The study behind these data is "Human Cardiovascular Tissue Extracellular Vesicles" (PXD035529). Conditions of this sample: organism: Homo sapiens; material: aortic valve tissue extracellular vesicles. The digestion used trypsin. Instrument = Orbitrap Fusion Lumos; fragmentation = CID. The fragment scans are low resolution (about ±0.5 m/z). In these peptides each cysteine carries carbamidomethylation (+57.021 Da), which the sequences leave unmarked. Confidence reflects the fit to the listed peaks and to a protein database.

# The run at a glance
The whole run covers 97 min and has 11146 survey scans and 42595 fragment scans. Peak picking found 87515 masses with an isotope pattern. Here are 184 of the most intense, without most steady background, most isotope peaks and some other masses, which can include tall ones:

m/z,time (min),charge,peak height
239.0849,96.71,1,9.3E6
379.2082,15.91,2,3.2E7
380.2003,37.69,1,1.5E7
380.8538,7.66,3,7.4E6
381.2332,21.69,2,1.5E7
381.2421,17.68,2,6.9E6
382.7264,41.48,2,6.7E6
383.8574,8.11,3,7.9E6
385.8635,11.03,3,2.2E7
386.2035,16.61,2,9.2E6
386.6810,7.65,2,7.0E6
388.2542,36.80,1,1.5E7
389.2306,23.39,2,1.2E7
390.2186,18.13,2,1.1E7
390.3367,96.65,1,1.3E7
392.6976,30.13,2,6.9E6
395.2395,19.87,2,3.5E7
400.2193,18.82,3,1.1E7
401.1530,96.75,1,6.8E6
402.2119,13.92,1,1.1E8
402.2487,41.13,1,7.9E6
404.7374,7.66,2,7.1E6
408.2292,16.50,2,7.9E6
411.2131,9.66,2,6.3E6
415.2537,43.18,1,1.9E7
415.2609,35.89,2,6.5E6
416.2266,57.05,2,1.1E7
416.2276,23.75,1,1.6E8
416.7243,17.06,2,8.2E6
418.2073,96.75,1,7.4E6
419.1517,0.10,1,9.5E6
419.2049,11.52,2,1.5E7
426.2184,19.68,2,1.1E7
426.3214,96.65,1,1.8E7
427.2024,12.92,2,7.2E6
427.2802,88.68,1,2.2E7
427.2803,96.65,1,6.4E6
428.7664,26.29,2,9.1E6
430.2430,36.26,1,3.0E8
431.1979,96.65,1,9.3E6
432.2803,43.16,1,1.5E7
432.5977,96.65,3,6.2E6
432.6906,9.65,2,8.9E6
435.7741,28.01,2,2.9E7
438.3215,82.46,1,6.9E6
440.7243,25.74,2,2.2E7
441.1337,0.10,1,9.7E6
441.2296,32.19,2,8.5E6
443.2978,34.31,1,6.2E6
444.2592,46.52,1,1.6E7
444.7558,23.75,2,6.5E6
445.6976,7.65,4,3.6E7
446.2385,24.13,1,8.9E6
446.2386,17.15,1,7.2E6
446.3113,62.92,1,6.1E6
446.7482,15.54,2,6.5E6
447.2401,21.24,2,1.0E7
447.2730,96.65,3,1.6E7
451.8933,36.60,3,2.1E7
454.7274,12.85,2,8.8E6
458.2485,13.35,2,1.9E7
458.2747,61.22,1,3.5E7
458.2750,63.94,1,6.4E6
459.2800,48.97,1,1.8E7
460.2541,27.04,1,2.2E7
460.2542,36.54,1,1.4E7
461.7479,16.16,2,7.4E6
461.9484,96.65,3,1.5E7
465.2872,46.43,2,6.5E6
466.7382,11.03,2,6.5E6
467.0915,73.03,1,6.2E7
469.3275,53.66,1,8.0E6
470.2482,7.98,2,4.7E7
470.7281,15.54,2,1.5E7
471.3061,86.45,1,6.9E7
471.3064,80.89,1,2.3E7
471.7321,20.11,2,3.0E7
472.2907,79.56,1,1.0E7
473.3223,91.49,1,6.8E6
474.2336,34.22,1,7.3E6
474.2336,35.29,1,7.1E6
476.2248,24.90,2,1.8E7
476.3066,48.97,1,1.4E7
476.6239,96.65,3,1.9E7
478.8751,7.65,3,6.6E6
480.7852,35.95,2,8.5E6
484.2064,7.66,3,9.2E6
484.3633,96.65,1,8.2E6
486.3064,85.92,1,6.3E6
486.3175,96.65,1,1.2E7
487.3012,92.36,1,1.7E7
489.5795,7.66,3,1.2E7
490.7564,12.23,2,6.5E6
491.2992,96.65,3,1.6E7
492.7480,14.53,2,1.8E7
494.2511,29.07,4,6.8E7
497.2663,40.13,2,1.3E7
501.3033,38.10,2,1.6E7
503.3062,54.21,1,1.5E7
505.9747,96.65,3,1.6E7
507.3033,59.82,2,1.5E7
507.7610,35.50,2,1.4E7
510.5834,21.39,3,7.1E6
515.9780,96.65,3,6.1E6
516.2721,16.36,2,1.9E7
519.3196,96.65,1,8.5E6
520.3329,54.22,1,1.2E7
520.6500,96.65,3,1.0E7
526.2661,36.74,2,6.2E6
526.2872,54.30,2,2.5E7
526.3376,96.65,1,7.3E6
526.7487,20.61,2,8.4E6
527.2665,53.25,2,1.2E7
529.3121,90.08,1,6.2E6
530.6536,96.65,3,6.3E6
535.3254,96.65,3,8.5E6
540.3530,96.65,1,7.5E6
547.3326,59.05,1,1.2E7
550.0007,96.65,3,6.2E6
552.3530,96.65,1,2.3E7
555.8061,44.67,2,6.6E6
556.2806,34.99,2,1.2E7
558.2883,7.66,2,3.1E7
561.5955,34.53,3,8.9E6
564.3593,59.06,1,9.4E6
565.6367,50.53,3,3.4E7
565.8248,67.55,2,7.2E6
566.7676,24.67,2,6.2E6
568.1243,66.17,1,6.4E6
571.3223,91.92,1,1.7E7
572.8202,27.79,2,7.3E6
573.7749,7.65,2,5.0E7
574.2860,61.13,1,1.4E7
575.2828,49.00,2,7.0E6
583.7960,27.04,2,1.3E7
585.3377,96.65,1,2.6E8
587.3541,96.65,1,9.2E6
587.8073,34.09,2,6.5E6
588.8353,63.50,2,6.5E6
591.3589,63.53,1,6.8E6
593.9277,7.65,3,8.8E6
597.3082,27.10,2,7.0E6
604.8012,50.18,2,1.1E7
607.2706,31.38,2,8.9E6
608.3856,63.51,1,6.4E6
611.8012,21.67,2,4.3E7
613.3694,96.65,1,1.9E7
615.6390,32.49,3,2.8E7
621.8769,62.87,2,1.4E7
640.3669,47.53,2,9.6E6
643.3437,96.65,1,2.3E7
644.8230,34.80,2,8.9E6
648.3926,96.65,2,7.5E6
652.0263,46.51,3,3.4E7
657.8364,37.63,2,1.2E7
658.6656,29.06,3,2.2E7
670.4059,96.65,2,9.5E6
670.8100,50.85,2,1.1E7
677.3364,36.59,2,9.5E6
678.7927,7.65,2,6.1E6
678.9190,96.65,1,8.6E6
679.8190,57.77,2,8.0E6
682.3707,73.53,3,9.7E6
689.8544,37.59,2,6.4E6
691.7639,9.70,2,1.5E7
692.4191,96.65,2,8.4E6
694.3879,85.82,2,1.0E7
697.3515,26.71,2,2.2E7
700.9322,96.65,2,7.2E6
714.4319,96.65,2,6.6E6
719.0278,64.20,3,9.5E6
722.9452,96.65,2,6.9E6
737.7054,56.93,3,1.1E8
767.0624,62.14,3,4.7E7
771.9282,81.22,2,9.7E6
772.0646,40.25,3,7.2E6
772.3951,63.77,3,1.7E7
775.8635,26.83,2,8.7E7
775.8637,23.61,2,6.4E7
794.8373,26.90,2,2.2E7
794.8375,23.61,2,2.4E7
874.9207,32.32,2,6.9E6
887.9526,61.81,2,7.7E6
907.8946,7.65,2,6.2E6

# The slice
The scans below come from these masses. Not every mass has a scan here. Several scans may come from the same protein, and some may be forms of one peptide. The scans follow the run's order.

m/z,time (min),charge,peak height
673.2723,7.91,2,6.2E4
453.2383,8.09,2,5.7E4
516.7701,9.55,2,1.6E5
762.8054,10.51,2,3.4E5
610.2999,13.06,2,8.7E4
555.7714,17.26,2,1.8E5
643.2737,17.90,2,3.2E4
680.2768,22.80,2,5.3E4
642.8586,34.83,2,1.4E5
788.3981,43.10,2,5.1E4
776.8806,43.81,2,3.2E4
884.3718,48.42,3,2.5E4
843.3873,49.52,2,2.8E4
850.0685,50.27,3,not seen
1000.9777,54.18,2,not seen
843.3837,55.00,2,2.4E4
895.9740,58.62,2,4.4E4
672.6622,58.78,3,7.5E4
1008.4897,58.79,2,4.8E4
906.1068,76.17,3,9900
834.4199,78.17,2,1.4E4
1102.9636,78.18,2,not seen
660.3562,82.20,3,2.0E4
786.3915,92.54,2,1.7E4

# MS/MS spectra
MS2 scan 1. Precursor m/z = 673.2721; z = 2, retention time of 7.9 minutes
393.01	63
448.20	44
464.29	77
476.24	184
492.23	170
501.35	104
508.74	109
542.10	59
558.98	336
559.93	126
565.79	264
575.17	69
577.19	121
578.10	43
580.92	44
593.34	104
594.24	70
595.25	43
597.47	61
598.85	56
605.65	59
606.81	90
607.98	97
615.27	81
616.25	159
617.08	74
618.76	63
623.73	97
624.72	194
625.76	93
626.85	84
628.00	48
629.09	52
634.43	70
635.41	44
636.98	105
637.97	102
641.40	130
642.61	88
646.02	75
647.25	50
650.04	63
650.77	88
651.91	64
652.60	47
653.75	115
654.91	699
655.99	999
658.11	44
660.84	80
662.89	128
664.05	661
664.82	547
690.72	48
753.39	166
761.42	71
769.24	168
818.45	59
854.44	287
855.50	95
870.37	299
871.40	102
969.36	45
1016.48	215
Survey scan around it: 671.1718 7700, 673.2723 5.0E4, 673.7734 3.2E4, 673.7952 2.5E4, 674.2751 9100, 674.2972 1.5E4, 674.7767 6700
Sequence: M(ox)DNVTGGM(diox)ETSR
P(correct): 85%
Alternative assignments: -
Peak annotations:
m/z 654.91: y(5)
m/z 664.05: precursor-H2O^2+
m/z 870.37: y(8)
m/z 854.44: b(8)
m/z 476.24: b(4)
m/z 492.23: y(4)
m/z 769.24: y(7)
m/z 616.25: b(6)-H2O
m/z 577.19: b(5)
m/z 871.40: y(8) M+1
m/z 855.50: b(8) M+1
m/z 634.43: b(6)
m/z 969.36: y(9)
m/z 448.20: a(4)
m/z 578.10: b(5) M+1

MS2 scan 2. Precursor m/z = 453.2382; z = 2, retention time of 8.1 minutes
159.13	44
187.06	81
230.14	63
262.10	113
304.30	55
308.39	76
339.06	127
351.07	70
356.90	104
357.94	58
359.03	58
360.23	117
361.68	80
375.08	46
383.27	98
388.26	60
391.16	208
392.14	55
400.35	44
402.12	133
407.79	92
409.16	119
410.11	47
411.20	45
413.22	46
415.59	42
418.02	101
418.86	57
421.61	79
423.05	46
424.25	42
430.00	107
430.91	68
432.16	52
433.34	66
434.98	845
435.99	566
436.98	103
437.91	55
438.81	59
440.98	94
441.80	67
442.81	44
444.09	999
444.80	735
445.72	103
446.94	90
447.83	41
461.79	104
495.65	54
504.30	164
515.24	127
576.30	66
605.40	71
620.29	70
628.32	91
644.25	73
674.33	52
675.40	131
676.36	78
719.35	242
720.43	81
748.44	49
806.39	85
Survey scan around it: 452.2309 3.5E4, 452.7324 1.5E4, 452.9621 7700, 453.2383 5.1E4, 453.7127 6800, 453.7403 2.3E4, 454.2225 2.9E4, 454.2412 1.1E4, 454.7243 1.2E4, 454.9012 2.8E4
Sequence: VSNTLESR
P(correct): 99%
Alternative assignments: -
Peak annotations:
m/z 444.09: precursor-H2O^2+
m/z 719.35: y(6)
m/z 391.16: y(3)
m/z 504.30: y(4)
m/z 402.12: b(4)
m/z 515.24: b(5)
m/z 360.23: y(6)^2+
m/z 262.10: y(2)
m/z 806.39: y(7)
m/z 187.06: b(2)
m/z 720.43: y(6) M+1
m/z 644.25: b(6)
m/z 605.40: y(5)
m/z 392.14: y(3) M+1
m/z 159.13: a(2)

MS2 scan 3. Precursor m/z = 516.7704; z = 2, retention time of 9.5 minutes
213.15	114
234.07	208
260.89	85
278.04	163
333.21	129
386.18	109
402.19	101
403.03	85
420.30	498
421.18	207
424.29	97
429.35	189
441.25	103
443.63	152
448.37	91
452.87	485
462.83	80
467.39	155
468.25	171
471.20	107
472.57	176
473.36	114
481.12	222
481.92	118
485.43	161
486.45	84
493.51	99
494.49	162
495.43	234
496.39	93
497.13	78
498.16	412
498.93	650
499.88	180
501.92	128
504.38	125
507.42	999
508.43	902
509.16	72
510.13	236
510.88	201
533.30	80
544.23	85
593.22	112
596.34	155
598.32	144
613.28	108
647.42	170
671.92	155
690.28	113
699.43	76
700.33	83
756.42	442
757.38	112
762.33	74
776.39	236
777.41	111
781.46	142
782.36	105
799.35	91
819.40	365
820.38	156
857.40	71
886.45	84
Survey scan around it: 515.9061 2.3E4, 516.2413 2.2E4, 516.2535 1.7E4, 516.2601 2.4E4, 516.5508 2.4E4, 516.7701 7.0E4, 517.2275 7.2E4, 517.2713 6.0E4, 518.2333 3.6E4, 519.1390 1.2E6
Sequence: AGQENISVSK
P(correct): 99%
Alternative assignments: -
Peak annotations:
m/z 507.42: precursor-H2O^2+
m/z 420.30: y(4)
m/z 452.87: y(8)^2+
m/z 776.39: y(7)
m/z 234.07: y(2)
m/z 647.42: y(6)
m/z 596.34: b(6)-NH3
m/z 781.46: b(8)-H2O
m/z 333.21: y(3)
m/z 777.41: y(7) M+1
m/z 386.18: b(4)
m/z 613.28: b(6)
m/z 402.19: y(4)-H2O
m/z 799.35: b(8)
m/z 886.45: b(9)
m/z 700.33: b(7)
m/z 533.30: y(5)

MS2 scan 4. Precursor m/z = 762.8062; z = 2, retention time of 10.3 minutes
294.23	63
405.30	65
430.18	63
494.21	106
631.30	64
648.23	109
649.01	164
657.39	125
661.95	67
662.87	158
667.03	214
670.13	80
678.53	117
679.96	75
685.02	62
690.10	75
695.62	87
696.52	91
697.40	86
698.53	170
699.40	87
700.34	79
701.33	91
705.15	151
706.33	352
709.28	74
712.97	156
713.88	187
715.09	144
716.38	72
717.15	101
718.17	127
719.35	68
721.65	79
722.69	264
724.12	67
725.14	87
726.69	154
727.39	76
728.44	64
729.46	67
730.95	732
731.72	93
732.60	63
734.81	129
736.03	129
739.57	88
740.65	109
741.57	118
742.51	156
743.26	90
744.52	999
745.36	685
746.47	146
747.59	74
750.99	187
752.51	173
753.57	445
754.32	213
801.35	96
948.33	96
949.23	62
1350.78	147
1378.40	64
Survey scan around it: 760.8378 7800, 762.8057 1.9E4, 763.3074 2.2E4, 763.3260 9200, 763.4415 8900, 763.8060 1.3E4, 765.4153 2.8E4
Sequence: LSNDM(diox)MGSYAEM(ox)K
P(correct): 45%
Alternative assignments: LSNDMM(diox)GSYAEM(ox)K (45%)
The fragments leave the site open.
Peak annotations under the best match:
m/z 744.52: y(6)
m/z 753.57: precursor-H2O^2+
m/z 706.33: y(12)^2+ or b(6)-H2O
m/z 662.87: y(11)^2+
m/z 657.39: y(5)
m/z 494.21: y(4)
m/z 801.35: y(7)
m/z 727.39: y(6)-NH3
m/z 724.12: b(6)
m/z 405.30: y(3)-H2O
m/z 1378.40: b(12)
m/z 294.23: y(2)
m/z 430.18: b(4)

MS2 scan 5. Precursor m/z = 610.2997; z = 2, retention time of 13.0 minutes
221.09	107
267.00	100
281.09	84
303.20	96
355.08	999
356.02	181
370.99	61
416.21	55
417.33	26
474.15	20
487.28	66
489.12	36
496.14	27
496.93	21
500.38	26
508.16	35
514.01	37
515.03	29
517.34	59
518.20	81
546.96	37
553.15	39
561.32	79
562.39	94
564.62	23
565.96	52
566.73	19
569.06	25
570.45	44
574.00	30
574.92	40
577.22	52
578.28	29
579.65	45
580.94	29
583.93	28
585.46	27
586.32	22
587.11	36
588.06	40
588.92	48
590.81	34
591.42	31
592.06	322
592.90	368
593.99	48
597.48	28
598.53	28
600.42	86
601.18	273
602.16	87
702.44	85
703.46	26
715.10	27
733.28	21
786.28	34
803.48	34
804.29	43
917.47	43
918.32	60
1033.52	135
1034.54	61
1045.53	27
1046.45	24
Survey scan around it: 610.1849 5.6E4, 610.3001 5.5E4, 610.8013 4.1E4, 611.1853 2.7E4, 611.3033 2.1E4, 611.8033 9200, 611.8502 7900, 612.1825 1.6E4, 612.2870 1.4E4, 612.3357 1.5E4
Sequence: SVDDTSQAIQR
P(correct): 99%
Alternative assignments: -
Peak annotations:
m/z 601.18: precursor-H2O^2+
m/z 1033.52: y(9)
m/z 303.20: y(2)
m/z 702.44: y(6)
m/z 518.20: b(5)
m/z 487.28: y(4)
m/z 1034.54: y(9) M+1
m/z 416.21: y(3)
m/z 577.22: a(6)
m/z 917.47: b(9)
m/z 804.29: b(8)
m/z 803.48: y(7)
m/z 786.28: b(8)-H2O
m/z 1045.53: b(10)
m/z 703.46: y(6) M+1
m/z 733.28: b(7)

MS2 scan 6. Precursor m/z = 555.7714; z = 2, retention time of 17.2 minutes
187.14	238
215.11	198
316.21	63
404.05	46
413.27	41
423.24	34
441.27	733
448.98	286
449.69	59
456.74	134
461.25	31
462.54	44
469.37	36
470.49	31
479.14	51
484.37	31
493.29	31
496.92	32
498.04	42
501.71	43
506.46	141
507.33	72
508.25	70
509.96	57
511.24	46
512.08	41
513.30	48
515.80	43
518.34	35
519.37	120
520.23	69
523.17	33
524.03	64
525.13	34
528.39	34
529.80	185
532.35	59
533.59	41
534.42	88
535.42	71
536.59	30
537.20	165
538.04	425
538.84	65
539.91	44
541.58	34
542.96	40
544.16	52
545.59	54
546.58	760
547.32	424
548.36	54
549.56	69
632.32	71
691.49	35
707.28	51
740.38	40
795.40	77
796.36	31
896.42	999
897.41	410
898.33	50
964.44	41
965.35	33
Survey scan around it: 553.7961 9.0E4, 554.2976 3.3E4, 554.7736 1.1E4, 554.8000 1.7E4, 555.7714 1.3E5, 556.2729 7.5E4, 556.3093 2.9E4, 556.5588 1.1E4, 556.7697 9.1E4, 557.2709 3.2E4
Sequence: TITM(diox)LDEQK
P(correct): 90%
Alternative assignments: -
Peak annotations:
m/z 896.42: y(7)
m/z 546.58: precursor-H2O^2+
m/z 897.41: y(7) M+1
m/z 448.98: y(7)^2+
m/z 187.14: a(2)
m/z 215.11: b(2)
m/z 519.37: y(4)
m/z 795.40: y(6)
m/z 632.32: y(5)
m/z 316.21: b(3)
m/z 707.28: b(6)
m/z 479.14: b(4)
m/z 964.44: b(8)
m/z 796.36: y(6) M+1
m/z 461.25: b(4)-H2O

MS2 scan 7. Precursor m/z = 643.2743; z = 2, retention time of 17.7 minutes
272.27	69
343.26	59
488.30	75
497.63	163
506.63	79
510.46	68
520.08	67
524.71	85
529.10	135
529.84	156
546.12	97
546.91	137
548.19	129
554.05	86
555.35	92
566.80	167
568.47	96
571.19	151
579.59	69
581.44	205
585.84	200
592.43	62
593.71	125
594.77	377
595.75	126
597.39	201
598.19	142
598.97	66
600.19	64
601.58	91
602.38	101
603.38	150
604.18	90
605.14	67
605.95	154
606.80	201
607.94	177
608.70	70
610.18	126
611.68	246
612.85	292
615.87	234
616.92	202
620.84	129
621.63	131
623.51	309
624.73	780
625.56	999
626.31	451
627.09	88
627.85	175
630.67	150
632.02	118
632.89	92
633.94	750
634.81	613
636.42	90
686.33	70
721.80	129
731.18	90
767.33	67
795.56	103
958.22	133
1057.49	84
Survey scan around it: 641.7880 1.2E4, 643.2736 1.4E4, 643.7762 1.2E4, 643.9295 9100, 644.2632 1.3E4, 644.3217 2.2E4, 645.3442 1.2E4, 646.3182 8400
Sequence: LDVM(diox)M(ox)ETENR
P(correct): 40%
Alternative assignments: -
Peak annotations:
m/z 633.94: precursor-H2O^2+
m/z 958.22: y(7)
m/z 1057.49: y(8)
m/z 272.27: y(2)-NH3
m/z 767.33: b(6)

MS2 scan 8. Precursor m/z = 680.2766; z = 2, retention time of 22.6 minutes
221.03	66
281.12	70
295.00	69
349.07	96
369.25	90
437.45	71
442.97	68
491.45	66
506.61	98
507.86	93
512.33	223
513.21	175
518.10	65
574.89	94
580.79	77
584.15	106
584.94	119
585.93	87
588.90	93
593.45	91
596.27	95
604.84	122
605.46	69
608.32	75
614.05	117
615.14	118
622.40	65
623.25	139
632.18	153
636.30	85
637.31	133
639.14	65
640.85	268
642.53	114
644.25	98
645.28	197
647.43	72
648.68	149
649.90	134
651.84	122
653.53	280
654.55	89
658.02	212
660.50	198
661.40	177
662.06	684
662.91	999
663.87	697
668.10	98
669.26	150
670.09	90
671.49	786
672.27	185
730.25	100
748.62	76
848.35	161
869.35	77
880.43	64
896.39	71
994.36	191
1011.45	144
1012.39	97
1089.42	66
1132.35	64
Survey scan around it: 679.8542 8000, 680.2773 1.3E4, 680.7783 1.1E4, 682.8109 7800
Sequence: TQFNNNEYSQD
P(correct): 98%
Alternative assignments: -
Peak annotations:
m/z 671.49: precursor-H2O^2+
m/z 512.33: y(4)
m/z 994.36: b(8)-NH3
m/z 848.35: b(7)
m/z 1011.45: b(8)
m/z 623.25: y(5)-H2O
m/z 1012.39: b(8) M+1
m/z 349.07: y(3)
m/z 869.35: y(7)
m/z 605.46: b(5)
m/z 491.45: b(4)

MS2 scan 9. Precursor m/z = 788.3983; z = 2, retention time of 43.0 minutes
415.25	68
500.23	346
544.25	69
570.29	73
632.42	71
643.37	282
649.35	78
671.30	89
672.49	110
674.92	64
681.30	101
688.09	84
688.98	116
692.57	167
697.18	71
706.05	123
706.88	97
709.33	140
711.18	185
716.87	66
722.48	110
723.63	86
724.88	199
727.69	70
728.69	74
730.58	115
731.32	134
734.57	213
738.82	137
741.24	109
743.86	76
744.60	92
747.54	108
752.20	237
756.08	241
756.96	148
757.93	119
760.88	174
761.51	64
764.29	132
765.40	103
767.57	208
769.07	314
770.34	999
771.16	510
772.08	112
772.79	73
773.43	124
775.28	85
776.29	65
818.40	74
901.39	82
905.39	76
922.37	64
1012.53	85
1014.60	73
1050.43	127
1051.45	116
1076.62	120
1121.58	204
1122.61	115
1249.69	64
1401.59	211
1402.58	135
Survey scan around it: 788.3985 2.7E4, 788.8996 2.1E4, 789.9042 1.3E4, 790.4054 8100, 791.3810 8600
Sequence: LDLIAQQM(diox)MPEVR
P(correct): 20%
Alternative assignments: LDLIAQQMM(diox)PEVR (20%)
The fragments leave the site open.
Peak annotations under the best match:
m/z 500.23: y(4)
m/z 1401.59: b(12)
m/z 1121.58: y(9)
m/z 1402.58: b(12) M+1
m/z 764.29: b(7)-H2O
m/z 1050.43: y(8)
m/z 1076.62: b(9)
m/z 1122.61: y(9) M+1
m/z 905.39: y(7)-NH3
m/z 922.37: y(7)

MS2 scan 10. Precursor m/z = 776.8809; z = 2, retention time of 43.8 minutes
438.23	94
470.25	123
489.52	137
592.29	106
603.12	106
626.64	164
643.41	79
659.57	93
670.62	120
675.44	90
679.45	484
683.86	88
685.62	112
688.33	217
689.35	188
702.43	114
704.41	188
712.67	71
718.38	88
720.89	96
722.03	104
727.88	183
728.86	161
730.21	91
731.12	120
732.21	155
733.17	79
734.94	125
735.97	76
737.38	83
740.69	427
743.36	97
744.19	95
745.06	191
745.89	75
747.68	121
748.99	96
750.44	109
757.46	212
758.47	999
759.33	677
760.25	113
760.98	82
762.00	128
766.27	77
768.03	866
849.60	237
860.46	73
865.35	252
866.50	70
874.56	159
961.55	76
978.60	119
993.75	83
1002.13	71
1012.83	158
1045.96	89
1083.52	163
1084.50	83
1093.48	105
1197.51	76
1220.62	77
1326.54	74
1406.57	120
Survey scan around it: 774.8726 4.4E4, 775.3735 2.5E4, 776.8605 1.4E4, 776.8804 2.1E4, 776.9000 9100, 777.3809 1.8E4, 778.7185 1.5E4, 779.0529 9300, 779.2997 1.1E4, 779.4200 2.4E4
Sequence: ADIGIAM(diox)GISGSDVSK
P(correct): 90%
Alternative assignments: -
Peak annotations:
m/z 768.03: precursor-H2O^2+
m/z 679.45: y(7)
m/z 849.60: y(9)
m/z 704.41: b(7)
m/z 1083.52: y(11)
m/z 874.56: b(9)
m/z 470.25: b(5)
m/z 1406.57: b(15)
m/z 592.29: y(6)
m/z 743.36: b(8)-H2O
m/z 1084.50: y(11) M+1
m/z 1220.62: b(13)
m/z 961.55: b(10)

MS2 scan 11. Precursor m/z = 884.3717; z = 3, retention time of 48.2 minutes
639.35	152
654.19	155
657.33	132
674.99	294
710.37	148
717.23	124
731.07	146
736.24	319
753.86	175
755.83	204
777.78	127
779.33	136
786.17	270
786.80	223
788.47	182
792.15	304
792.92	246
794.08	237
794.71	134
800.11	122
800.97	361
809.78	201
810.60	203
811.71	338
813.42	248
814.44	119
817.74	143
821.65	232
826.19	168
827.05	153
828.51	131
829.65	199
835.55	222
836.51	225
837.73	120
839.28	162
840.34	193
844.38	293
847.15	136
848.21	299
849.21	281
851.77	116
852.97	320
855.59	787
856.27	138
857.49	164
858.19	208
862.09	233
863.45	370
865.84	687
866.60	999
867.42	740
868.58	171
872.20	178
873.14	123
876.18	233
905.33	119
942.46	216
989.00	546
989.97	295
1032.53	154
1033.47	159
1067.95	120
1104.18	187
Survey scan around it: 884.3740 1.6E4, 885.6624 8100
Sequence: GISTSAASPAVGTVGM(diox)DM(ox)DEDDDFSK
P(correct): 35%
Alternative assignments: -
Peak annotations:
m/z 855.59: y(15)^2+ or y(7)
m/z 989.00: y(18)^2+
m/z 942.46: b(11)
m/z 1032.53: y(19)^2+
m/z 710.37: b(16)^2+
m/z 1067.95: y(20)^2+

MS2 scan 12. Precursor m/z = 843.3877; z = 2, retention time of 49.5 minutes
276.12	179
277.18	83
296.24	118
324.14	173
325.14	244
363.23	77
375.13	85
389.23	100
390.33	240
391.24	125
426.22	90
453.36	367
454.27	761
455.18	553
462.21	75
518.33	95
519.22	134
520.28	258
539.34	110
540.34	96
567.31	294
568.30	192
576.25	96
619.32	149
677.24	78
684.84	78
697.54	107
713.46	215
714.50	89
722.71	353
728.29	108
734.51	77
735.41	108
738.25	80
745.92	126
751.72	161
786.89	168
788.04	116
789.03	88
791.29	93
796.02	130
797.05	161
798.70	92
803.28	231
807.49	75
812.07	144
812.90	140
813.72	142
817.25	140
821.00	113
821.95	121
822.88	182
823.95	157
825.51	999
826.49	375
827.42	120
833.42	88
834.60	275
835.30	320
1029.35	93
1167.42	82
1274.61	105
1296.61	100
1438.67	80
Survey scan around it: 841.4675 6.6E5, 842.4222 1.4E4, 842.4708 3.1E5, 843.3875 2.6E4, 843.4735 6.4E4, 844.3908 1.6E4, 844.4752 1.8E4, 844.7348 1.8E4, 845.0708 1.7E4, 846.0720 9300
Sequence: IEFEW(diox)NTGTNVDTK
P(correct): 90%
Alternative assignments: -
Peak annotations:
m/z 722.71: y(12)^2+
m/z 835.30: y(8)
m/z 834.60: precursor-H2O^2+
m/z 390.33: b(3)
m/z 786.89: y(13)^2+
m/z 519.22: b(4)
m/z 1296.61: y(11)
m/z 576.25: y(5)
m/z 833.42: b(6)-H2O
m/z 1167.42: y(10)
m/z 1438.67: b(12)
m/z 677.24: y(6)
m/z 363.23: y(3)
m/z 734.51: y(7)
m/z 462.21: y(4)

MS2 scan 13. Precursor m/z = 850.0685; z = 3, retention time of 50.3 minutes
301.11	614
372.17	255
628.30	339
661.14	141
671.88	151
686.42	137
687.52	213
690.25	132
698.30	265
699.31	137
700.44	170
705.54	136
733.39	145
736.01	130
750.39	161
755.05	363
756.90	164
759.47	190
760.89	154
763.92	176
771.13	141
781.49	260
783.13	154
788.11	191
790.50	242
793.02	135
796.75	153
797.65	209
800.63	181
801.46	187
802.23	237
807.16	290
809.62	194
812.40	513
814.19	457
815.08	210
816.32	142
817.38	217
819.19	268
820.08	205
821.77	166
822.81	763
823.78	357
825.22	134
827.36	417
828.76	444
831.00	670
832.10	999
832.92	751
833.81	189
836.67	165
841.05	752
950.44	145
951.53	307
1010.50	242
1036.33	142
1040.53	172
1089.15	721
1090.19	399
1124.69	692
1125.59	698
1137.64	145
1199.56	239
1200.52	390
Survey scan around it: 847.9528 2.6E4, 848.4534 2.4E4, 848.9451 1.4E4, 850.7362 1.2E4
Sequence: EEM(diox)SQLTGQNSGDVNVEINVAPGK
P(correct): 30%
Alternative assignments: -
Peak annotations:
m/z 1089.15: b(20)^2+
m/z 1124.69: b(21)^2+
m/z 301.11: y(3)
m/z 827.36: y(8)
m/z 755.05: b(14)^2+
m/z 628.30: y(12)^2+
m/z 698.30: y(7)
m/z 372.17: y(4)
m/z 1040.53: y(10)
m/z 756.90: y(15)^2+
m/z 750.39: b(6)
m/z 1036.33: b(9)
m/z 699.31: y(7) M+1
m/z 705.54: b(13)^2+

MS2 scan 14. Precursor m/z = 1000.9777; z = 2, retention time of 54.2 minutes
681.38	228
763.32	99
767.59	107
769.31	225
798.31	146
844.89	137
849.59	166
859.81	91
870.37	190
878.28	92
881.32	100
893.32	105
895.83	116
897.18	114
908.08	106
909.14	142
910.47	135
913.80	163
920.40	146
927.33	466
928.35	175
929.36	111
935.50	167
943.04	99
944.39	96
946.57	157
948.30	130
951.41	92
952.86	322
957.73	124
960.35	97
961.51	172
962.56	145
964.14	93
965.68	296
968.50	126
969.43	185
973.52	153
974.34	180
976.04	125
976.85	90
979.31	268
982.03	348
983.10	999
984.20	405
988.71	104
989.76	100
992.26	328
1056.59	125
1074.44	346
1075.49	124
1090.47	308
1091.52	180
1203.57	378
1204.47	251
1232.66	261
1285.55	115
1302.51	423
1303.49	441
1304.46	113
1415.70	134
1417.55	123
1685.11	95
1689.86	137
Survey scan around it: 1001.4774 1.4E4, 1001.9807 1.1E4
Sequence: AIQDGTIVLM(diox)GTYDDGATK
P(correct): 90%
Alternative assignments: -
Peak annotations:
m/z 927.33: y(9)
m/z 1302.51: y(12)
m/z 1203.57: y(11)
m/z 1074.44: b(10)
m/z 992.26: precursor-H2O^2+
m/z 1090.47: y(10)
m/z 965.68: y(18)^2+
m/z 1232.66: b(12)
m/z 1204.47: y(11) M+1
m/z 681.38: b(7)-H2O
m/z 769.31: y(7)
m/z 870.37: y(8)
m/z 1091.52: y(10) M+1
m/z 928.35: y(9) M+1
m/z 798.31: b(8)
m/z 909.14: y(17)^2+
m/z 844.89: y(16)^2+
m/z 1415.70: y(13)
m/z 1056.59: b(10)-H2O
m/z 1075.49: b(10) M+1
m/z 1285.55: y(12)-NH3

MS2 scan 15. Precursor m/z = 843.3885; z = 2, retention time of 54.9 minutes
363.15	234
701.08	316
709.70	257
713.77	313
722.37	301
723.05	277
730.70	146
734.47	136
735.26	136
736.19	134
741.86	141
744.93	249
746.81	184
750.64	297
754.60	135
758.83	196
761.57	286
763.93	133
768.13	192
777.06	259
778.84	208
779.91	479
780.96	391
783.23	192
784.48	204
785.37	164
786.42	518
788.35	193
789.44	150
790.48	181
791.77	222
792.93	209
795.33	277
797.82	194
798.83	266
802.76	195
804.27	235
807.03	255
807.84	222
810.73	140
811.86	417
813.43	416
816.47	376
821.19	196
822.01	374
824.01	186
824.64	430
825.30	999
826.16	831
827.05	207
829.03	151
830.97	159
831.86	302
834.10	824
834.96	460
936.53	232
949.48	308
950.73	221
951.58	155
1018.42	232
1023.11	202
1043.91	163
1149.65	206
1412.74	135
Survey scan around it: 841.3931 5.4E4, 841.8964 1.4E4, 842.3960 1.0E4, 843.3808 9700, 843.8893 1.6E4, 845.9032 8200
Sequence: IEFEW(diox)NTGTNVDTK
P(correct): 40%
Alternative assignments: -
Peak annotations:
m/z 834.10: precursor-H2O^2+
m/z 949.48: y(9)
m/z 722.37: y(12)^2+
m/z 363.15: y(3)
m/z 734.47: y(7)

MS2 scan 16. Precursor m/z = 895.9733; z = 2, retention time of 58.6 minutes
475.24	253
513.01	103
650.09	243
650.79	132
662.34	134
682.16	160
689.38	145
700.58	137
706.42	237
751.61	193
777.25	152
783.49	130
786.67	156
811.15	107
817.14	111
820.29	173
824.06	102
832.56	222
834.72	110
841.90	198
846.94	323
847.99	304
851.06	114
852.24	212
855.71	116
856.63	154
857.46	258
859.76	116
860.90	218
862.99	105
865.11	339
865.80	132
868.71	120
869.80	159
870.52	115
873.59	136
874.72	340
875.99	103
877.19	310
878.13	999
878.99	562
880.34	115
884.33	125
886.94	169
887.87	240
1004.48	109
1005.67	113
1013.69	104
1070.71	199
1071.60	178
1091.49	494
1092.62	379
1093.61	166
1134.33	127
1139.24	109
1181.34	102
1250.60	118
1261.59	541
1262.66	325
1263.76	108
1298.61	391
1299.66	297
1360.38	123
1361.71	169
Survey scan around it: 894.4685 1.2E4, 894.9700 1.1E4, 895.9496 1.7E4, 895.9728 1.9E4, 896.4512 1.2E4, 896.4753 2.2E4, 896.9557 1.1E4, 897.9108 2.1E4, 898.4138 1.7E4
Sequence: ISTEVGITNVDLSTVDK
P(correct): 90%
Alternative assignments: -
Peak annotations:
m/z 1261.59: y(12)
m/z 1091.49: y(10)
m/z 1092.62: y(10) M+1
m/z 1262.66: y(12) M+1
m/z 886.94: precursor-H2O^2+
m/z 777.25: y(7)
m/z 700.58: b(7)
m/z 662.34: y(6)
m/z 783.49: b(8)-H2O

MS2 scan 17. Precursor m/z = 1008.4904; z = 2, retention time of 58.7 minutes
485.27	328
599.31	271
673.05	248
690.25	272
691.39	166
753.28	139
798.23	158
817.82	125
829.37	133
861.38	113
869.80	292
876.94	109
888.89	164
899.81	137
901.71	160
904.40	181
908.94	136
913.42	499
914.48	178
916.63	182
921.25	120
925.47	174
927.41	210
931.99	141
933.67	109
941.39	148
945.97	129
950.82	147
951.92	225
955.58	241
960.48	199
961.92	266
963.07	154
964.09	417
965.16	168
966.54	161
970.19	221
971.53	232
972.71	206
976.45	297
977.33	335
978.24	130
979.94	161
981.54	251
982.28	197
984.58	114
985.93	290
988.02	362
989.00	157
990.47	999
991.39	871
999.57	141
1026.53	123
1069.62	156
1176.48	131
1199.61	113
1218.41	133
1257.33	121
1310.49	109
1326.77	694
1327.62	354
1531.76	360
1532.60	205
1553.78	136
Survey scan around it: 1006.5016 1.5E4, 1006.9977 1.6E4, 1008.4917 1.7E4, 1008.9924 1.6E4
Sequence: DM(diox)ALNIGNEIDAQNPQIK
P(correct): 85%
Alternative assignments: -
Peak annotations:
m/z 990.47: b(9)
m/z 1326.77: y(12)
m/z 913.42: y(8)
m/z 1531.76: b(14)
m/z 1327.62: y(12) M+1
m/z 485.27: y(4)
m/z 690.25: b(6)
m/z 599.31: y(5)
m/z 1532.60: b(14) M+1
m/z 914.48: y(8) M+1
m/z 999.57: precursor-H2O^2+
m/z 1553.78: y(14)
m/z 1218.41: b(11)
m/z 1026.53: y(9)
m/z 861.38: b(8)

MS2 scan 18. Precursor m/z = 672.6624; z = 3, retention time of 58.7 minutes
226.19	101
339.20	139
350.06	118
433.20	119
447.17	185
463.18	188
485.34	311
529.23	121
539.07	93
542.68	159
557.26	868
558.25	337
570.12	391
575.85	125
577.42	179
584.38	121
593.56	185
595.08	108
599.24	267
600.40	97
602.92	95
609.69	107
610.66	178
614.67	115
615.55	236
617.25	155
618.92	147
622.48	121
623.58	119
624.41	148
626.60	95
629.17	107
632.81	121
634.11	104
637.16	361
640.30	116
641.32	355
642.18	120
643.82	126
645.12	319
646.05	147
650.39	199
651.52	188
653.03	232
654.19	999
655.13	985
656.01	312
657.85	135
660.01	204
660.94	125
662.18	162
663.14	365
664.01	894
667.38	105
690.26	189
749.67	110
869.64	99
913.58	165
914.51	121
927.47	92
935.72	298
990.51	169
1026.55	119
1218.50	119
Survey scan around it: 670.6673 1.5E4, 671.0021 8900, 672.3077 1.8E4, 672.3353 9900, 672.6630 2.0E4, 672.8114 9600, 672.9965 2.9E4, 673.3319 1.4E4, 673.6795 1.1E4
Same neutral mass as scan 17, in a different charge state and at about the same time. Recurring here: scan 17's b(6), b(9), b(11), y(4), y(5), y(8) and y(9).
Sequence: DM(diox)ALNIGNEIDAQNPQIK
P(correct): 85%
Alternative assignments: -
Peak annotations:
m/z 664.01: y(12)^2+
m/z 645.12: b(12)^2+
m/z 485.34: y(4)
m/z 935.72: b(17)^2+
m/z 599.24: y(5)
m/z 690.26: b(6)
m/z 463.18: b(4)
m/z 577.42: b(5)
m/z 990.51: b(9)
m/z 913.58: y(8)
m/z 914.51: y(8) M+1
m/z 1026.55: y(9)
m/z 1218.50: b(11)
m/z 350.06: b(3)
m/z 609.69: b(11)^2+
m/z 869.64: y(16)^2+
m/z 600.40: y(5) M+1

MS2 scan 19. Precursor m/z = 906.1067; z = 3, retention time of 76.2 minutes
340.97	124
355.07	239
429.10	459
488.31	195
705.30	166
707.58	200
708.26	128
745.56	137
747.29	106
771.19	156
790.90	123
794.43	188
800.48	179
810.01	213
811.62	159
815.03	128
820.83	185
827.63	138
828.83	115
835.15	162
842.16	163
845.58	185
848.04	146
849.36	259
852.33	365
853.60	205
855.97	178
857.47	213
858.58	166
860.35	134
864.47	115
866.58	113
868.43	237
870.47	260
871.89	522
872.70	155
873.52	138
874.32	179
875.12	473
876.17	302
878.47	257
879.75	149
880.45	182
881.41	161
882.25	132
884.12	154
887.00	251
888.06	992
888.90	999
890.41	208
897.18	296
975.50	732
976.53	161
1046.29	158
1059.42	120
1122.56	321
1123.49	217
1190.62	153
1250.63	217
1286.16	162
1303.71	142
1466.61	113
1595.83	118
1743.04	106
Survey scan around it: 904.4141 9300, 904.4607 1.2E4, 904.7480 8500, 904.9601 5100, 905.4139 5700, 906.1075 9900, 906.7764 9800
Sequence: LM(diox)SELVSNGVQIYQFPTDDDTIAK
P(correct): 35%
Alternative assignments: -
Peak annotations:
m/z 975.50: y(9)
m/z 871.89: b(15)^2+
m/z 1122.56: y(10)
m/z 897.18: y(16)-H2O^2+
m/z 878.47: y(8)
m/z 1123.49: y(10) M+1
m/z 1250.63: y(11)
m/z 707.58: y(12)^2+
m/z 488.31: y(9)^2+
m/z 705.30: b(6)
m/z 976.53: y(9) M+1
m/z 1190.62: b(11)
m/z 1303.71: b(12)
m/z 860.35: y(8)-H2O
m/z 1466.61: b(13)

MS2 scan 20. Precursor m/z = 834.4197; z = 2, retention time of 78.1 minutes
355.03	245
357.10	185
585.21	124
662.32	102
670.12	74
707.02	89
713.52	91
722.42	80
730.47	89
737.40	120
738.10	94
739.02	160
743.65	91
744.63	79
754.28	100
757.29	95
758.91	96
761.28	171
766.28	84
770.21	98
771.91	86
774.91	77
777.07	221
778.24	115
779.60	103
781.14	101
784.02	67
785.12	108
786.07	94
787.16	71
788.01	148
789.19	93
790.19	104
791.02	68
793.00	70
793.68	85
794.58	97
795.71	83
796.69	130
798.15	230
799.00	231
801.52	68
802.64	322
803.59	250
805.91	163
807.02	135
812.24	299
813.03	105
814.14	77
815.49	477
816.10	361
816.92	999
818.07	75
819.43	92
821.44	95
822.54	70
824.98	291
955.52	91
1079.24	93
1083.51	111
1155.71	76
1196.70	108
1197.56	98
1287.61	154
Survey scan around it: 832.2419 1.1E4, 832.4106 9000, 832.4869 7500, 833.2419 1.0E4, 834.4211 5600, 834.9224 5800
Sequence: EDQVIQLM(diox)NAIFSK
P(correct): 35%
Alternative assignments: -
Peak annotations:
m/z 355.03: b(3)-H2O
m/z 1287.61: b(11)
m/z 585.21: b(5)
m/z 1083.51: y(9)
m/z 1196.70: y(10)
m/z 662.32: y(6)-NH3
m/z 1197.56: y(10) M+1
m/z 713.52: b(6)
m/z 955.52: y(8)

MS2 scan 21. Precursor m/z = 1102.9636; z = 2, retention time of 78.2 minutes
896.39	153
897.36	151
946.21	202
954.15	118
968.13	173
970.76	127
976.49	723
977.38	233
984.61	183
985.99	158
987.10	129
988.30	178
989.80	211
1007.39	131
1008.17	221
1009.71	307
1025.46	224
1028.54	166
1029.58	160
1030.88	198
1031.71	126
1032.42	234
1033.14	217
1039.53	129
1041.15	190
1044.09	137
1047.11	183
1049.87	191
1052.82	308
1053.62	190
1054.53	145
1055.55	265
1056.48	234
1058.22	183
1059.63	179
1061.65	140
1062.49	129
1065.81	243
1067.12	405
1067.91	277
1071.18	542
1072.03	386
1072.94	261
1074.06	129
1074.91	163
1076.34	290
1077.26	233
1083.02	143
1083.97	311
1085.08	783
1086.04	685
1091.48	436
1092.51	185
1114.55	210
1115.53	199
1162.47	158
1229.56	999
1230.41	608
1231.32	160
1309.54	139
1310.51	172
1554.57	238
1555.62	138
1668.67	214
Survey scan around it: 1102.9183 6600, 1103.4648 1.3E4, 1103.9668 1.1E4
Sequence: TQQFFDEM(ox)ADPDLLEESSS
P(correct): 85%
Alternative assignments: -
Peak annotations:
m/z 1229.56: b(10)
m/z 976.49: y(9)
m/z 1230.41: b(10) M+1
m/z 1091.48: y(10)
m/z 1554.57: b(13)
m/z 977.38: y(9) M+1
m/z 1025.46: b(8)-H2O
m/z 1114.55: b(9)
m/z 1092.51: y(10) M+1
m/z 1162.47: y(11)
m/z 896.39: b(7)
m/z 1309.54: y(12)
m/z 1555.62: b(13) M+1

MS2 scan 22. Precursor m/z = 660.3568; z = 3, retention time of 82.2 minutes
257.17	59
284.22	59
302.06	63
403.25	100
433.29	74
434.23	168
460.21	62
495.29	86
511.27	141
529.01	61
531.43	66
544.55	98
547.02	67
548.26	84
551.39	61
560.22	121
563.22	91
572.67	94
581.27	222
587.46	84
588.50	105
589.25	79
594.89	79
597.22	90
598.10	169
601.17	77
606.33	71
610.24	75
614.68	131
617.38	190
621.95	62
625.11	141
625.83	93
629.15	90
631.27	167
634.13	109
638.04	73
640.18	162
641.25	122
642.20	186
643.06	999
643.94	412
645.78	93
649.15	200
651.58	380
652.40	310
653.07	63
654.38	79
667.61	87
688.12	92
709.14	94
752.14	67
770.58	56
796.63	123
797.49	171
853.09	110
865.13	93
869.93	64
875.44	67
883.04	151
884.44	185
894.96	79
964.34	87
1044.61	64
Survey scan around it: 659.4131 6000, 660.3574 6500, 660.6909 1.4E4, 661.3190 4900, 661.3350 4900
Sequence: TILGTM(diox)PAFEVSLQALQK
P(correct): 35%
Alternative assignments: -
Peak annotations:
m/z 649.15: b(6)
m/z 617.38: y(11)^2+
m/z 631.27: b(6)-H2O or b(12)-H2O^2+
m/z 640.18: b(12)^2+
m/z 883.04: y(16)^2+
m/z 796.63: b(15)^2+
m/z 853.09: b(16)^2+
m/z 597.22: b(11)^2+
m/z 964.34: b(9)
m/z 587.46: y(5)
m/z 257.17: y(2)-H2O

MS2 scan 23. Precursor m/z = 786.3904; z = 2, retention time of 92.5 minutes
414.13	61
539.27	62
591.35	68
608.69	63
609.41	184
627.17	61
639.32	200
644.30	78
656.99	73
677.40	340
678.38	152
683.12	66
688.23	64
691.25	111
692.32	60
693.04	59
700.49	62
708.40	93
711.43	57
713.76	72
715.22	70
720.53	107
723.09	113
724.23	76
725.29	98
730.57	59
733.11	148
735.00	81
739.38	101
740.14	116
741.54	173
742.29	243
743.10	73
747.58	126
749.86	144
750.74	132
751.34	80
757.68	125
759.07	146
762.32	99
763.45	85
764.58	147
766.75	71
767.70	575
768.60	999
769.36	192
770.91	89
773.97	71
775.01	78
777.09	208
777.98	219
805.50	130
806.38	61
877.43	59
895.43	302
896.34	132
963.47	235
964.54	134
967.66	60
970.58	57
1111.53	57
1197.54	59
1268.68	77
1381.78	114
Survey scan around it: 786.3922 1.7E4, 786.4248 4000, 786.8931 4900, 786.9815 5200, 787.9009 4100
Sequence: NSLFFSAQPFEITA
P(correct): 80%
Alternative assignments: -
Peak annotations:
m/z 677.40: y(6)
m/z 895.43: b(8)
m/z 963.47: y(9)
m/z 609.41: b(5)
m/z 964.54: y(9) M+1
m/z 896.34: b(8) M+1
m/z 805.50: y(7)
m/z 1381.78: b(12)
m/z 1268.68: b(11)
m/z 591.35: b(5)-H2O
m/z 806.38: y(7) M+1
m/z 877.43: b(8)-H2O

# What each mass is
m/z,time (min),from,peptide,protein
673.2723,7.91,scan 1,M(ox)DNVTGGM(diox)ETSR,COLEC12
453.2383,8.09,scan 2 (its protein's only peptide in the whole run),VSNTLESR,ATP6V1E1 (or a close relative) (rests on one peptide)
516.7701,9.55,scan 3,AGQENISVSK,ATP1A2
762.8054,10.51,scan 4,LSNDM(diox)MGSYAEM(ox)K (site uncertain),APOB
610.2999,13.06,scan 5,SVDDTSQAIQR,COLEC12
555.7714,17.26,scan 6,TITM(diox)LDEQK,SNAP23
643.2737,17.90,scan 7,LDVM(diox)M(ox)ETENR (only a guess),"GAA, if the peptide is right"
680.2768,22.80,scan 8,TQFNNNEYSQD,APOB
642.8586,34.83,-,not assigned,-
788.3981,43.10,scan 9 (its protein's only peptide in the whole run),LDLIAQQM(diox)MPEVR (only a guess),"ATP6V1E1, if the peptide is right (rests on one peptide)"
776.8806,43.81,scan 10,ADIGIAM(diox)GISGSDVSK,ATP1A2 (or a close relative)
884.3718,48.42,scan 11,GISTSAASPAVGTVGM(diox)DM(ox)DEDDDFSK (only a guess),"APOB, if the peptide is right"
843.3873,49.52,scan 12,IEFEW(diox)NTGTNVDTK,APOB
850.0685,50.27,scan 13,EEM(diox)SQLTGQNSGDVNVEINVAPGK (only a guess),"KRT9 (or a close relative), a contaminant, if the peptide is right"
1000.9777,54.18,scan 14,AIQDGTIVLM(diox)GTYDDGATK,FAM3C
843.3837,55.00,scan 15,IEFEW(diox)NTGTNVDTK (only a guess),"APOB, if the peptide is right"
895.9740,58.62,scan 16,ISTEVGITNVDLSTVDK,RPN2
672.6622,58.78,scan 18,DM(diox)ALNIGNEIDAQNPQIK,SNAP23
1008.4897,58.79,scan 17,DM(diox)ALNIGNEIDAQNPQIK,SNAP23
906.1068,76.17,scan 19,LM(diox)SELVSNGVQIYQFPTDDDTIAK (only a guess),"SEPTIN10, if the peptide is right"
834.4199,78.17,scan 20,EDQVIQLM(diox)NAIFSK (only a guess),"RPN2, if the peptide is right"
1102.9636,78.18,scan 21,TQQFFDEM(ox)ADPDLLEESSS,ATP6V0A1
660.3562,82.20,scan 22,TILGTM(diox)PAFEVSLQALQK (only a guess),"APOB, if the peptide is right"
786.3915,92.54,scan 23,NSLFFSAQPFEITA (uncertain),"APOB, if the peptide is right"

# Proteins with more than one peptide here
- Scans 1 and 5: 2 peptides of Collectin-12 (COLEC12, Q5KU26). These scans cover residues 65-76 and 226-236 of its 742 residues.
- Scans 3 and 10: 2 peptides of Sodium/potassium-transporting ATPase subunit alpha-2 (ATP1A2, P50993). These scans cover residues 433-442 and 725-740 of its 1020 residues. 1 of the peptides could also come from a close relative.
- Scans 4, 8 and 12: 3 peptides of Apolipoprotein B-100 (APOB, P04114). These scans cover residues 1174-1187, 1738-1750 and 1985-1995 of its 4563 residues. Scans 11, 15, 22 and 23 may belong here too.
- Scans 6, 17 and 18: 2 peptides of Synaptosomal-associated protein 23 (SNAP23, O00161). These scans cover residues 41-49 and 168-185 of its 211 residues.